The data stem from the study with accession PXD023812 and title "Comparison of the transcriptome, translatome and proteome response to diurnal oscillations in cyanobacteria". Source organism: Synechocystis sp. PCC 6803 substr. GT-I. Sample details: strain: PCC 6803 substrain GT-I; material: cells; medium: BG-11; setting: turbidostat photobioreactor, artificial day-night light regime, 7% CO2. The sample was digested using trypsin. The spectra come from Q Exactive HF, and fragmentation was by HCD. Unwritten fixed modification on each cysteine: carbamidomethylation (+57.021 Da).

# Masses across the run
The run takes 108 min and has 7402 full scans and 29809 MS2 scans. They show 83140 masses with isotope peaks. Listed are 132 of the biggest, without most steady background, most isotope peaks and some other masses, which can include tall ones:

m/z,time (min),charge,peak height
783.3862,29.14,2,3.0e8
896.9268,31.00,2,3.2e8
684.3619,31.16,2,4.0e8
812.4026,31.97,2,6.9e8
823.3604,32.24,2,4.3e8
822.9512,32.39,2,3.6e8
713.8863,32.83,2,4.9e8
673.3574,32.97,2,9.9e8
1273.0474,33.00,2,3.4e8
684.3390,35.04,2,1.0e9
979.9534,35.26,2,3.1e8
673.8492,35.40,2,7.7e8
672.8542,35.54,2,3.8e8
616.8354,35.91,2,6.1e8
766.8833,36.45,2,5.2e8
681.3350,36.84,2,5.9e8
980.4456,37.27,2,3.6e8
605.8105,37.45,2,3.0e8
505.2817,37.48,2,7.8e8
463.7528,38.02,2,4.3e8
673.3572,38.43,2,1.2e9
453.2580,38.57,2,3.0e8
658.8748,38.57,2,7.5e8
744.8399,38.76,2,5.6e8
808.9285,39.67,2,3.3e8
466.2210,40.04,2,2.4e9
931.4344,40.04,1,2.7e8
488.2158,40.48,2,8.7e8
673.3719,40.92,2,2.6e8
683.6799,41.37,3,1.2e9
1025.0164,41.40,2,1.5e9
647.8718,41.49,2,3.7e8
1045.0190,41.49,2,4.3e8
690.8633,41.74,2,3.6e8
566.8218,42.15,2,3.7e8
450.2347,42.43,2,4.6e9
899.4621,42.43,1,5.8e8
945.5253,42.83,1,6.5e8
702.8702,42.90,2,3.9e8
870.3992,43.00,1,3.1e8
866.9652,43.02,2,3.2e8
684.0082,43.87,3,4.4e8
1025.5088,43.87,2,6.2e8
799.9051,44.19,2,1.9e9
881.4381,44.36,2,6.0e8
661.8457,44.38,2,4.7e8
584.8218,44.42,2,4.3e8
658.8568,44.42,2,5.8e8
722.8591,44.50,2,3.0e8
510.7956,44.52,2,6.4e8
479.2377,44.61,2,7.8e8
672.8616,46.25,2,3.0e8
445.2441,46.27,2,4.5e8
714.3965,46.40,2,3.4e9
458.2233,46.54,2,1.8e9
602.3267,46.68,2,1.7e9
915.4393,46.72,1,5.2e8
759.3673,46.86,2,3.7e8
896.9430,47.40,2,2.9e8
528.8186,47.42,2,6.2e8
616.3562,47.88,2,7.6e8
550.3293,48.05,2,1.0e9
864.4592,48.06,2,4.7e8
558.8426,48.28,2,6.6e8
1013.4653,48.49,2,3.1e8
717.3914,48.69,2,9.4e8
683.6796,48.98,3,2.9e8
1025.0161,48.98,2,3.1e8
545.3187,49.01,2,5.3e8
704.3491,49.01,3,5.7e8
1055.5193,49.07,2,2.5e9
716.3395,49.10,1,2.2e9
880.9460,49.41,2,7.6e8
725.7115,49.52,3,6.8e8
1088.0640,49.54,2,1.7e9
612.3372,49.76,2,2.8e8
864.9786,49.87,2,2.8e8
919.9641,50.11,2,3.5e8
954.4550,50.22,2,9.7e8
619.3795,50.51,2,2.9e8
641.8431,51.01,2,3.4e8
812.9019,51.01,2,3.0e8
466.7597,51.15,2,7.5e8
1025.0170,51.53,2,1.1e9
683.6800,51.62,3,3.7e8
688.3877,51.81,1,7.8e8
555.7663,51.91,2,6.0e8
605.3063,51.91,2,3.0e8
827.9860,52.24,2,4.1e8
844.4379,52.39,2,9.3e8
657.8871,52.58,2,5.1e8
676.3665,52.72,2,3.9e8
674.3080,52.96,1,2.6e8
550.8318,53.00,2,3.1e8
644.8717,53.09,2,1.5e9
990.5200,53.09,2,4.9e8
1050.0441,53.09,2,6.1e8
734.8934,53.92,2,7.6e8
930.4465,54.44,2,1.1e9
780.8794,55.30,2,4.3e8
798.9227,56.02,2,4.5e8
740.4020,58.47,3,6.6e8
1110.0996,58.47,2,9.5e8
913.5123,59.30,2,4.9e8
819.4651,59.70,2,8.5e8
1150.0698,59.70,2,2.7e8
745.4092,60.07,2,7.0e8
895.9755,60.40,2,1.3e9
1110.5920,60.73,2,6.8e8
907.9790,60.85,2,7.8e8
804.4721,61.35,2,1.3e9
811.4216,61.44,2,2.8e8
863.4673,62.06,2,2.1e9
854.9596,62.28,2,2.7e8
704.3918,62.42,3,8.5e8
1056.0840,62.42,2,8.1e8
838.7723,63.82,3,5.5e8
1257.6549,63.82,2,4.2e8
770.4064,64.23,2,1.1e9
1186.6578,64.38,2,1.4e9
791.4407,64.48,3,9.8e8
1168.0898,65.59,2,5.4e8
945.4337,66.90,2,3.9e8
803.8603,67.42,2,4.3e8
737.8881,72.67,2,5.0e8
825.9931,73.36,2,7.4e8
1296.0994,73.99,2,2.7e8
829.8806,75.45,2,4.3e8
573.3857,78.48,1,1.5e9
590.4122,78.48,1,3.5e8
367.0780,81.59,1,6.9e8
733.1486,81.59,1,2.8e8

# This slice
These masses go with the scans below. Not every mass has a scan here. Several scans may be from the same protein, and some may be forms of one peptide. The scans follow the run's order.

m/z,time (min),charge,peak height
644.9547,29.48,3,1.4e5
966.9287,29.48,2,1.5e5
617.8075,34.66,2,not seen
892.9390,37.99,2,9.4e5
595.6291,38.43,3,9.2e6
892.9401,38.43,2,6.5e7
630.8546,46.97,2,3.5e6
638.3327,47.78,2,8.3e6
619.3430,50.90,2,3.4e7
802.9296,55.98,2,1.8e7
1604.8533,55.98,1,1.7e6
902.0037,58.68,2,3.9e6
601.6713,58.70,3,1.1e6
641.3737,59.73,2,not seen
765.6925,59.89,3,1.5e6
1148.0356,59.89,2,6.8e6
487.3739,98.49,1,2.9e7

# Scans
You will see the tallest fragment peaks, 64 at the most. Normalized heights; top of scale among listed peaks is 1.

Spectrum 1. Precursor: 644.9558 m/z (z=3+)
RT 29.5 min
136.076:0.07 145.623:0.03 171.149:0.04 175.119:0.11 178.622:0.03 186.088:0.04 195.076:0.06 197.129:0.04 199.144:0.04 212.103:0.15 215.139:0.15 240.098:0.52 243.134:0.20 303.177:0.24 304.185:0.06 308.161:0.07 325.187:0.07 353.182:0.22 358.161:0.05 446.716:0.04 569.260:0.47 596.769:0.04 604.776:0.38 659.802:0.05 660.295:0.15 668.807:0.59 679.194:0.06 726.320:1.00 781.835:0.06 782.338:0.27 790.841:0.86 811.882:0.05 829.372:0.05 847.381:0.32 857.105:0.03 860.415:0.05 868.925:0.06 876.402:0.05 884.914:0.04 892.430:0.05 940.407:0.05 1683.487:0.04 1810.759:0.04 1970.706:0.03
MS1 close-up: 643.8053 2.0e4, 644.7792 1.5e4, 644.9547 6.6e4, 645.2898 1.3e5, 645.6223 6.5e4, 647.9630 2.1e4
Assigned peaks: 175.119 [y1], 303.177 [y2], 569.260 [y8^2+], 604.776 [y9^2+], 668.807 [y10^2+], 726.320 [y11^2+], 790.841 [y12^2+], 847.381 [y13^2+], 240.098 [b2], 353.182 [b3], 659.802 [y10-H2O^2+], 660.295 [y10-NH3^2+], 781.835 [y12-H2O^2+], 212.103 [a2], 325.187 [a3], 215.139 [internal LE-CO], 243.134 [internal LE], 358.161 [internal LED], 136.076 [imm Y]
First choice: (pyro)-QQLEDQAPRECYEQR
Match probability: 0.99

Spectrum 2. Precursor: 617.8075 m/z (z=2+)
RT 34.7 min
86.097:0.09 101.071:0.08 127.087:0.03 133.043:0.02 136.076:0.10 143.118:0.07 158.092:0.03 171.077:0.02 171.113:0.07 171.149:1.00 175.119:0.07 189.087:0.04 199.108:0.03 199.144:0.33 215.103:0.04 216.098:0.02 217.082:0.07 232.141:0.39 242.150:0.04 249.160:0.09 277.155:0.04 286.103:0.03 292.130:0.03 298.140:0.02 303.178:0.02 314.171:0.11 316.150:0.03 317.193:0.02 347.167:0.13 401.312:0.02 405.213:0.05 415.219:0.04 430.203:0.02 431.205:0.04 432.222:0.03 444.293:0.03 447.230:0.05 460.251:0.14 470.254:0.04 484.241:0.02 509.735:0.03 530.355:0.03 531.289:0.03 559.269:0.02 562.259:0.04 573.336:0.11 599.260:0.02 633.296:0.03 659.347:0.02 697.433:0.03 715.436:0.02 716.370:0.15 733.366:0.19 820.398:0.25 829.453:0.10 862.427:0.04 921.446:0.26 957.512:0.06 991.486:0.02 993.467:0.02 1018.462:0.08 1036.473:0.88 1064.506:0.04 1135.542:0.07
Assigned peaks: 175.119 [y1], 232.141 [y2], 347.167 [y3], 460.251 [y4], 573.336 [y5], 733.366 [y6], 820.398 [y7], 921.446 [y8], 1036.473 [y9], 1135.542 [y10], 199.144 [b2], 314.171 [b3], 415.219 [b4], 158.092 [y1-NH3], 1018.462 [y9-H2O], 509.735 [y9-H2O^2+], 559.269 [y10-H2O^2+], 484.241 [b5-H2O], 171.149 [a2], 171.077 [internal TS-H2O], 189.087 [internal TS], 215.103 [internal VD], 217.082 [internal DT], 298.140 [internal VDT-H2O], 316.150 [internal VDT], 86.097 [imm L/I], 133.043 [imm C(cam)]
First choice: VVDTSCIIDGR
Match probability: 0.99

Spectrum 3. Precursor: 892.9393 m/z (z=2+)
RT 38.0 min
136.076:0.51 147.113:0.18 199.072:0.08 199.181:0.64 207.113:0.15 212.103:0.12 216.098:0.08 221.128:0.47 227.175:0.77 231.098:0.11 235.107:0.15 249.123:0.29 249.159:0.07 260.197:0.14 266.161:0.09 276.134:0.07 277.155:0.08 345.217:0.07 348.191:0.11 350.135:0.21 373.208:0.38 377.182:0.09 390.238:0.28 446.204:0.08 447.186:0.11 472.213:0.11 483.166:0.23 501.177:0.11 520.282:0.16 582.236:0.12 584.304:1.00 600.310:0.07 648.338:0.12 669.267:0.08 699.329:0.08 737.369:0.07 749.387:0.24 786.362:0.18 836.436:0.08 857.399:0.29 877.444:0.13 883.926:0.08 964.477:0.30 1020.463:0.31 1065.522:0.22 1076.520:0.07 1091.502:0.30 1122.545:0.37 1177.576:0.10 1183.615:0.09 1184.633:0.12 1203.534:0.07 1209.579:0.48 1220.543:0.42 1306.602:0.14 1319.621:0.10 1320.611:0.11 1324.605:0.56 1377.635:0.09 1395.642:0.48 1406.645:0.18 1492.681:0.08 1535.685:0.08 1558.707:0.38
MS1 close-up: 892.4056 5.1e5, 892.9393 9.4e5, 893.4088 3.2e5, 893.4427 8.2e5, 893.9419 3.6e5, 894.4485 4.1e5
Assigned peaks: 147.113 [y1], 260.197 [y2], 520.282 [y4], 648.338 [y5], 749.387 [y6], 877.444 [y7], 964.477 [y8], 1065.522 [y9], 1122.545 [y10], 1209.579 [y11], 1324.605 [y12], 1395.642 [y13], 1558.707 [y14], 227.175 [b2], 390.238 [b3], 1306.602 [y12-H2O], 199.181 [a2], 207.113 [internal YA-CO], 216.098 [internal SQ], 235.107 [internal YA], 249.159 [internal LY-CO], 277.155 [internal LY], 348.191 [internal LYA], 350.135 [internal YAD], 136.076 [imm Y]
First choice: ILYADSGTSQTQEMLK
Match probability: 0.99

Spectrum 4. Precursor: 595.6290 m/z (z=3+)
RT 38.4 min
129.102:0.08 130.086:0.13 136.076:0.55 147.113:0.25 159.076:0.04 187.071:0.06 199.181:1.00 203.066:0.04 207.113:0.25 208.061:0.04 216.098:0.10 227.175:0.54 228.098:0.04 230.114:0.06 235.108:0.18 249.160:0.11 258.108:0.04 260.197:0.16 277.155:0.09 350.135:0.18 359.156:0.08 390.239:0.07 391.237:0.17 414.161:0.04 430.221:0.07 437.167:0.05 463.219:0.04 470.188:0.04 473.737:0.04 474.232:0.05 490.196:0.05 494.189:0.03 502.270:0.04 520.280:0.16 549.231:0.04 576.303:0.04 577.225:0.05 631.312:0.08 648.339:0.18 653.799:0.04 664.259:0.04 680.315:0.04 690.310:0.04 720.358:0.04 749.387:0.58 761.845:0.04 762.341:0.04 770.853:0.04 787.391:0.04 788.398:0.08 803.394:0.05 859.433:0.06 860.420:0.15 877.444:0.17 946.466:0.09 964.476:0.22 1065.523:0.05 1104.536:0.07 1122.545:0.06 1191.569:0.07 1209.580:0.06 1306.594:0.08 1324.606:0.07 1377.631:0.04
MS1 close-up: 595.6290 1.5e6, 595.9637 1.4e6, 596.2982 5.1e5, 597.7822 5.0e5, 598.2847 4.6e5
Same neutral mass as scan 3, at another charge and at about the same time. Recurring here: that scan's y5, y6, y7, y8, y9, y10, y11 and y12.
Assigned peaks: 147.113 [y1], 260.197 [y2], 391.237 [y3], 520.280 [y4], 648.339 [y5], 749.387 [y6], 877.444 [y7], 964.476 [y8], 1065.523 [y9], 1122.545 [y10], 1209.580 [y11], 1324.606 [y12], 227.175 [b2], 390.239 [b3], 576.303 [b5], 720.358 [b7], 129.102 [y1-H2O], 130.086 [y1-NH3], 502.270 [y4-H2O], 631.312 [y5-NH3], 859.433 [y7-H2O], 860.420 [y7-NH3], 430.221 [y7-H2O^2+], 946.466 [y8-H2O], 473.737 [y8-H2O^2+], 474.232 [y8-NH3^2+], 1104.536 [y10-H2O], 1191.569 [y11-H2O], 1306.594 [y12-H2O], 653.799 [y12-H2O^2+], 770.853 [y14-H2O^2+], 803.394 [b8-H2O], 199.181 [a2], 159.076 [internal GT], 187.071 [internal AD], 203.066 [internal DS], 207.113 [internal YA-CO], 216.098 [internal SQ], 230.114 [internal QT], 235.108 [internal YA], 249.160 [internal LY-CO], 258.108 [internal QE], 277.155 [internal LY], 350.135 [internal YAD], 359.156 [internal TQE], 437.167 [internal YADS], 463.219 [internal LYAD], 490.196 [internal TQEM], 136.076 [imm Y]
First choice: ILYADSGTSQTQEMLK
Match probability: 0.99

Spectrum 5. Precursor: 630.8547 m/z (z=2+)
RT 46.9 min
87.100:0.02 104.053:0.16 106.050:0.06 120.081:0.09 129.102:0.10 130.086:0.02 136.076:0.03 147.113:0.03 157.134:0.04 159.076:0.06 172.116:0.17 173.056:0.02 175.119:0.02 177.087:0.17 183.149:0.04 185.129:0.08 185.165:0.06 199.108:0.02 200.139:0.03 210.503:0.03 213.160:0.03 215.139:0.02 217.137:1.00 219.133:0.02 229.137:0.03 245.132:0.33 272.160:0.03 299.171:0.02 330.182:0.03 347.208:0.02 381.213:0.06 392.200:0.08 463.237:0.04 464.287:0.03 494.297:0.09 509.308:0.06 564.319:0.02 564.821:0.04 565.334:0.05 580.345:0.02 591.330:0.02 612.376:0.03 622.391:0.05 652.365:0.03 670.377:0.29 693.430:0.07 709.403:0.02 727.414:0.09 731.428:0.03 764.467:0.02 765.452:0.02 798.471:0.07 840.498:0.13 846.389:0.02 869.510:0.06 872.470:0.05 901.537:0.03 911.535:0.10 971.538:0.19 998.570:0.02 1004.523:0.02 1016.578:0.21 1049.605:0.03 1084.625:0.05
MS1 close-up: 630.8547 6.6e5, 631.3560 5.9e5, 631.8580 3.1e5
Assigned peaks: 106.050 [y1], 177.087 [y2], 670.377 [y7], 798.471 [y8], 869.510 [y9], 1016.578 [y10], 565.334 [y11^2+], 245.132 [b2], 392.200 [b3], 463.237 [b4], 591.330 [b5], 872.470 [b8], 971.538 [b9], 1084.625 [b10], 159.076 [y2-H2O], 272.160 [y3-H2O], 652.365 [y7-H2O], 998.570 [y10-H2O], 217.137 [a2], 157.134 [internal LA-CO], 185.129 [internal LA], 185.165 [internal VL-CO], 200.139 [internal AK], 213.160 [internal VL], 347.208 [internal FAK], 381.213 [internal PPSV], 494.297 [internal PPSVL], 104.053 [imm M], 120.081 [imm F]
First choice: MIFAKPPSVLAS
Match probability: 0.99

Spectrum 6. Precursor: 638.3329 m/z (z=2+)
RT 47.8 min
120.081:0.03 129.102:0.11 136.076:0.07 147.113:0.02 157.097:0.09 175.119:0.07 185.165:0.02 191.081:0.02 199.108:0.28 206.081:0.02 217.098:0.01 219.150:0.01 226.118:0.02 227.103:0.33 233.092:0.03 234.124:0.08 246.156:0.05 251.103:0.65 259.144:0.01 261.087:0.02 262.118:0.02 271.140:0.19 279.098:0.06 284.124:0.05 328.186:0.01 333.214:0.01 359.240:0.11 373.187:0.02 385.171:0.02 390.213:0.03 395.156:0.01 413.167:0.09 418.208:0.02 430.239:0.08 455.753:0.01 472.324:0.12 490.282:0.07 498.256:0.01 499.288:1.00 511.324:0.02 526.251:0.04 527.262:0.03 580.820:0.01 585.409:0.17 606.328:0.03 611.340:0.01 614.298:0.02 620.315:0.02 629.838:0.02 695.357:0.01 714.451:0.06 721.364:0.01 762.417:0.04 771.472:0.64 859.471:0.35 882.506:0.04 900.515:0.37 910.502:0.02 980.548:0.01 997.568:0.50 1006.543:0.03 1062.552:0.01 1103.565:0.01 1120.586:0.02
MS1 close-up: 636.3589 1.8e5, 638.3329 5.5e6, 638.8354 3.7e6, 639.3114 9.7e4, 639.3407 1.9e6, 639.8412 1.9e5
Assigned peaks: 175.119 [y1], 246.156 [y2], 359.240 [y3], 472.324 [y4], 585.409 [y5], 714.451 [y6], 771.472 [y7], 900.515 [y8], 997.568 [y9], 499.288 [y9^2+], 580.820 [y10^2+], 279.098 [b2], 882.506 [y8-H2O], 980.548 [y9-NH3], 490.282 [y9-H2O^2+], 261.087 [b2-H2O], 251.103 [a2], 199.108 [internal PE-CO], 227.103 [internal PE], 284.124 [internal PEG], 413.167 [internal PEGE], 526.251 [internal PEGEL], 136.076 [imm Y]
First choice: DYPEGELILAR
Match probability: 0.99

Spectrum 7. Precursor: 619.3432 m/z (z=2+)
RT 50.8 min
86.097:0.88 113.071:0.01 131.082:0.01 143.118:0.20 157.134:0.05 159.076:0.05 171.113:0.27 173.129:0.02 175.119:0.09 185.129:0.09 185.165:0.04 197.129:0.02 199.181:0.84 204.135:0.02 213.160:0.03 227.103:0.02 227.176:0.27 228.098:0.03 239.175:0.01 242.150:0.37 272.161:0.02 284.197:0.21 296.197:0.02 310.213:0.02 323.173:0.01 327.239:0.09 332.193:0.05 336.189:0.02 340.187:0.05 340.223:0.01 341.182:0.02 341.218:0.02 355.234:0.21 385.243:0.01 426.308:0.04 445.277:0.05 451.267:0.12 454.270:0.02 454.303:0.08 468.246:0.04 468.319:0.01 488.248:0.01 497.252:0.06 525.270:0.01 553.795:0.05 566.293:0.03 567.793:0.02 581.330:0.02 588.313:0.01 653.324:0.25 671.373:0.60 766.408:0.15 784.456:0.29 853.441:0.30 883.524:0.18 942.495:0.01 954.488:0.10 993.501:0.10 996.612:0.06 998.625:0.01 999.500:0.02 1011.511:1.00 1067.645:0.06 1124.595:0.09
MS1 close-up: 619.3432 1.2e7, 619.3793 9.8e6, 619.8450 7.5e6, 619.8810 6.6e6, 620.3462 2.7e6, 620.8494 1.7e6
Assigned peaks: 175.119 [y1], 451.267 [y3], 566.293 [y4], 653.324 [y5], 766.408 [y6], 853.441 [y7], 954.488 [y8], 1011.511 [y9], 1124.595 [y10], 227.176 [b2], 284.197 [b3], 385.243 [b4], 993.501 [y9-H2O], 497.252 [y9-H2O^2+], 553.795 [y10-H2O^2+], 454.270 [b5-H2O], 199.181 [a2], 131.082 [internal GT-CO], 159.076 [internal GT], 272.161 [internal LGT], 86.097 [imm L/I]
First choice: LLGTSLSDYIR
Match probability: 0.99
Looks chimeric with: AVALVIPELQGK/2 at m/z 619.38, with 171.113 [b2], 204.135 [y2], 242.150 [b3], 332.193 [y3], 355.234 [b4], 445.277 [y4], 454.303 [b5], 671.373 [y6], 784.456 [y7], 883.524 [y8], 996.612 [y9], 1067.645 [y10]

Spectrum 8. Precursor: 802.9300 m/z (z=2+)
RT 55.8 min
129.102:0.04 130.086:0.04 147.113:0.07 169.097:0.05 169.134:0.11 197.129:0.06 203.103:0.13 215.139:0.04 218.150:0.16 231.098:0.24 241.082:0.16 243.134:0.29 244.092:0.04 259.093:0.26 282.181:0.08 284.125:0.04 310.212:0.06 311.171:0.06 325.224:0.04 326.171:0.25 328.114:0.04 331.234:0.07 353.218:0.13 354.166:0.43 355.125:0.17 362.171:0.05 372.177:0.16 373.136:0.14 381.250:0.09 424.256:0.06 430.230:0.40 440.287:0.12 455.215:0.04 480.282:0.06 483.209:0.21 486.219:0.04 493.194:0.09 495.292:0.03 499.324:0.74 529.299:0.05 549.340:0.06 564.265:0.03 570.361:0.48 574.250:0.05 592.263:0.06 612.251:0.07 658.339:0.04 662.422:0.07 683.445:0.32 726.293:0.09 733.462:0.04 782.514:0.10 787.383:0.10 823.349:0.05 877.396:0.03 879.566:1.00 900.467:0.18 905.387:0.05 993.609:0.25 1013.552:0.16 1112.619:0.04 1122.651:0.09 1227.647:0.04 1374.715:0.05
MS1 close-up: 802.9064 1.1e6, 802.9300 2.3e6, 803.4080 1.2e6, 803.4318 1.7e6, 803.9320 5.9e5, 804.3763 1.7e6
Assigned peaks: 147.113 [y1], 218.150 [y2], 331.234 [y3], 499.324 [y5], 570.361 [y6], 683.445 [y7], 782.514 [y8], 879.566 [y9], 440.287 [y9^2+], 993.609 [y10], 1122.651 [y11], 241.082 [b2], 354.166 [b3], 483.209 [b4], 612.251 [b5], 726.293 [b6], 823.349 [b7], 129.102 [y1-H2O], 130.086 [y1-NH3], 905.387 [b8-NH3], 326.171 [a3], 455.215 [a4], 169.097 [internal AP], 169.134 [internal PV-CO], 197.129 [internal PV], 215.139 [internal EI-CO], 243.134 [internal EI], 244.092 [internal EN], 259.093 [internal EE], 282.181 [internal LAP], 310.212 [internal PVL], 311.171 [internal NPV], 353.218 [internal LAPA], 355.125 [internal EEN-H2O], 372.177 [internal EIE], 373.136 [internal EEN], 381.250 [internal PVLA], 424.256 [internal NPVL], 486.219 [internal IEEN], 549.340 [internal PVLAPA]
First choice: (pyro)-QEIEENPVLAPAIAK
Match probability: 0.99
Looks chimeric with: TEFDVILEEVPADK/2 at m/z 802.91, with 231.098 [b2], 430.230 [y4], 493.194 [b4], 529.299 [y5], 592.263 [b5], 658.339 [y6], 787.383 [y7], 900.467 [y8], 1013.552 [y9], 1112.619 [y10], 1227.647 [y11], 1374.715 [y12]

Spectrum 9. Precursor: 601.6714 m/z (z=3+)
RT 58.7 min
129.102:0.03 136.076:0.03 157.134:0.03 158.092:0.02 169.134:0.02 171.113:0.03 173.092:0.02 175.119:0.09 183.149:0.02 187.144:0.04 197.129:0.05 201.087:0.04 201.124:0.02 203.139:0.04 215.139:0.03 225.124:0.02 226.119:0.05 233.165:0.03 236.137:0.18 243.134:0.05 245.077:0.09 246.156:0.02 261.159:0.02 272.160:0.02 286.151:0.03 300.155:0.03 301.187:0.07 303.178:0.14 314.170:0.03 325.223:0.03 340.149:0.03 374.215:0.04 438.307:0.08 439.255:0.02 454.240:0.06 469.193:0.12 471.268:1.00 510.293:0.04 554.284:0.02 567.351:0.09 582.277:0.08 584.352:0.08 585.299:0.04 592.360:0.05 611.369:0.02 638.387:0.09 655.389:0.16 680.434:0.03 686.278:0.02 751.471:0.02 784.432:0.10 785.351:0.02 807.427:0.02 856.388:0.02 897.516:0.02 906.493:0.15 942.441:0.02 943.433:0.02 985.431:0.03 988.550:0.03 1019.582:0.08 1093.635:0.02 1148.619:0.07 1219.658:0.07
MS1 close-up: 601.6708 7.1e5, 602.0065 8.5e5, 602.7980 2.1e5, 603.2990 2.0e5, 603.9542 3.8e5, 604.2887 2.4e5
Assigned peaks: 175.119 [y1], 246.156 [y2], 374.215 [y3], 471.268 [y4], 236.137 [y4^2+], 584.352 [y5], 655.389 [y6], 784.432 [y7], 897.516 [y8], 1093.635 [y10], 611.369 [y11^2+], 225.124 [b2], 340.149 [b3], 469.193 [b4], 582.277 [b5], 807.427 [b7], 906.493 [b8], 1019.582 [b9], 510.293 [b9^2+], 1148.619 [b10], 1219.658 [b11], 158.092 [y1-NH3], 454.240 [y4-NH3], 197.129 [a2], 554.284 [a5], 173.092 [internal EA-CO], 201.087 [internal EA], 215.139 [internal EI-CO], 226.119 [internal PQ], 243.134 [internal EI], 245.077 [internal DE], 314.170 [internal LEA], 325.223 [internal KPV], 438.307 [internal IKPV], 439.255 [internal PVLE]
First choice: (pyro)-QIDEIKPVLEAIPQAR
Match probability: 0.99

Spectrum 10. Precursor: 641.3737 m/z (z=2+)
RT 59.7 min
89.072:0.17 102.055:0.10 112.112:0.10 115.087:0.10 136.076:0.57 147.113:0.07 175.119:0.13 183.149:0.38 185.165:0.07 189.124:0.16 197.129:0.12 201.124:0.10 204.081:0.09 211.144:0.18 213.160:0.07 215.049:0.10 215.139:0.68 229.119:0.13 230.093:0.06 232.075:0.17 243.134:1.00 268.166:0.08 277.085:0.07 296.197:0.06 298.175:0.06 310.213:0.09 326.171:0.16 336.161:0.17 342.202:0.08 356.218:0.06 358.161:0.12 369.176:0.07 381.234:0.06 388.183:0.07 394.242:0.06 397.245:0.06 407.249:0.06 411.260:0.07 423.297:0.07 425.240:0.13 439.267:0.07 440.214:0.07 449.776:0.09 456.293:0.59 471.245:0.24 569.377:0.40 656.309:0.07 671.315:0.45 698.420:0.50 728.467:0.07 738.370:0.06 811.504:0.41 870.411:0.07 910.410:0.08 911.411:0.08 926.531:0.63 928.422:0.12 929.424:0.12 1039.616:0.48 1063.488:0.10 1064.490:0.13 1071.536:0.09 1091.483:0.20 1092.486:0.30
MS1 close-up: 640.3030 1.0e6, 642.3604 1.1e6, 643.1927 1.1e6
Assigned peaks: 175.119 [y1], 456.293 [y4], 569.377 [y5], 698.420 [y6], 811.504 [y7], 926.531 [y8], 1039.616 [y9], 243.134 [b2], 356.218 [b3], 471.245 [b4], 439.267 [y4-NH3], 215.139 [a2], 183.149 [internal IP-CO], 201.124 [internal ID-CO], 211.144 [internal IP], 229.119 [internal ID], 342.202 [internal IDL], 358.161 [internal EID], 102.055 [imm E]
First choice: LEIDLEIPLAR
Match probability: 0.99

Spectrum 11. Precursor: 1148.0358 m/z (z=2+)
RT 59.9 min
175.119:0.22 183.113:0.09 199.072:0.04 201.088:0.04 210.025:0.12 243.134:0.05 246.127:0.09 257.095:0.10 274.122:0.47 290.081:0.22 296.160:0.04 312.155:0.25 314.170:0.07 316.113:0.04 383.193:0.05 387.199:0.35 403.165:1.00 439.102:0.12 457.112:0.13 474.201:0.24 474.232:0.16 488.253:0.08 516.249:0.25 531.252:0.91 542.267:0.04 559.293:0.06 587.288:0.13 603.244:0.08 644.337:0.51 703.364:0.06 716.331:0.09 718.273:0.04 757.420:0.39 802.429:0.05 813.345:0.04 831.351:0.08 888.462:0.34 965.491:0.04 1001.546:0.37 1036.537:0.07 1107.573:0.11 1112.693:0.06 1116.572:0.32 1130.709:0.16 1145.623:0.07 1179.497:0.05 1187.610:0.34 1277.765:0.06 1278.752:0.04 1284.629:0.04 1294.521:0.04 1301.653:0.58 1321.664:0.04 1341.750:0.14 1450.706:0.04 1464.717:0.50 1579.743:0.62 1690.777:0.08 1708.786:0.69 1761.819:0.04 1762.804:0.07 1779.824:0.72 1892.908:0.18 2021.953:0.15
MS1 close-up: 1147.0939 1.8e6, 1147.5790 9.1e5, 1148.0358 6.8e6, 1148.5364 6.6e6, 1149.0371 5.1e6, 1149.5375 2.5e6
Assigned peaks: 175.119 [y1], 387.199 [y3], 474.232 [y4], 531.252 [y5], 644.337 [y6], 757.420 [y7], 888.462 [y8], 1001.546 [y9], 1116.572 [y10], 1187.610 [y11], 1301.653 [y12], 1464.717 [y13], 1579.743 [y14], 1708.786 [y15], 1779.824 [y16], 1892.908 [y17], 2021.953 [y18], 274.122 [b2], 403.165 [b3], 516.249 [b4], 587.288 [b5], 716.331 [b6], 831.351 [b7], 1179.497 [b10], 1294.521 [b11], 1284.629 [y12-NH3], 1690.777 [y15-H2O], 1761.819 [y16-H2O], 1762.804 [y16-NH3], 813.345 [b7-H2O], 246.127 [a2], 488.253 [a4], 559.293 [a5], 201.088 [internal AE], 243.134 [internal EL], 290.081 [internal CE], 296.160 [internal ELA-H2O], 314.170 [internal ELA], 316.113 [internal AED], 474.201 [internal CELA]
First choice: LCELAEDYNADLMLLGSPDR
Match probability: 0.99

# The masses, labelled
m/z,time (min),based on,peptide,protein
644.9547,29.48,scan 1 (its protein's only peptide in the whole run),(pyro)-QQLEDQAPRECYEQR,tmk (rests on one peptide)
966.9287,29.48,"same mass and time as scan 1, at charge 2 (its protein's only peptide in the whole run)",(pyro)-QQLEDQAPRECYEQR,tmk (rests on one peptide)
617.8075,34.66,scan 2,VVDTSCIIDGR,slr1972
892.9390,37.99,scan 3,ILYADSGTSQTQEMLK,Slr0244 protein (P72700)
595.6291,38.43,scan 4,ILYADSGTSQTQEMLK,Slr0244 protein (P72700)
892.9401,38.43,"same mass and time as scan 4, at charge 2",ILYADSGTSQTQEMLK,Slr0244 protein (P72700)
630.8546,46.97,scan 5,MIFAKPPSVLAS,slr1972
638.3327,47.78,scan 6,DYPEGELILAR,Slr0244 protein (P72700)
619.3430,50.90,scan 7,LLGTSLSDYIR,Slr0244 protein (P72700)
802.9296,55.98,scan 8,(pyro)-QEIEENPVLAPAIAK,Slr0244 protein (P72700)
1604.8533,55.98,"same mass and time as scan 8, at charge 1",(pyro)-QEIEENPVLAPAIAK,Slr0244 protein (P72700)
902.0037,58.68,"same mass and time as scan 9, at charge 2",(pyro)-QIDEIKPVLEAIPQAR,Slr0384 protein (Q55598)
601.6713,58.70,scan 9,(pyro)-QIDEIKPVLEAIPQAR,Slr0384 protein (Q55598)
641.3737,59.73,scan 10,LEIDLEIPLAR,thrB
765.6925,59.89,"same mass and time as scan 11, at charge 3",LCELAEDYNADLMLLGSPDR,Slr0244 protein (P72700)
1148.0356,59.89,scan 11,LCELAEDYNADLMLLGSPDR,Slr0244 protein (P72700)
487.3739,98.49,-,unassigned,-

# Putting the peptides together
- Scans 2 and 5: 2 peptides of Uncharacterized PIN and TRAM-domain containing protein slr1972 (slr1972, P74117). These scans cover residues 163-173 and 348-359 of its 359 residues.
- Scans 3, 4, 6, 7, 8 and 11: 5 peptides of Slr0244 protein (slr0244, P72700). These scans cover residues 5-20, 166-176, 191-205, 226-245 and 259-269 of its 284 residues.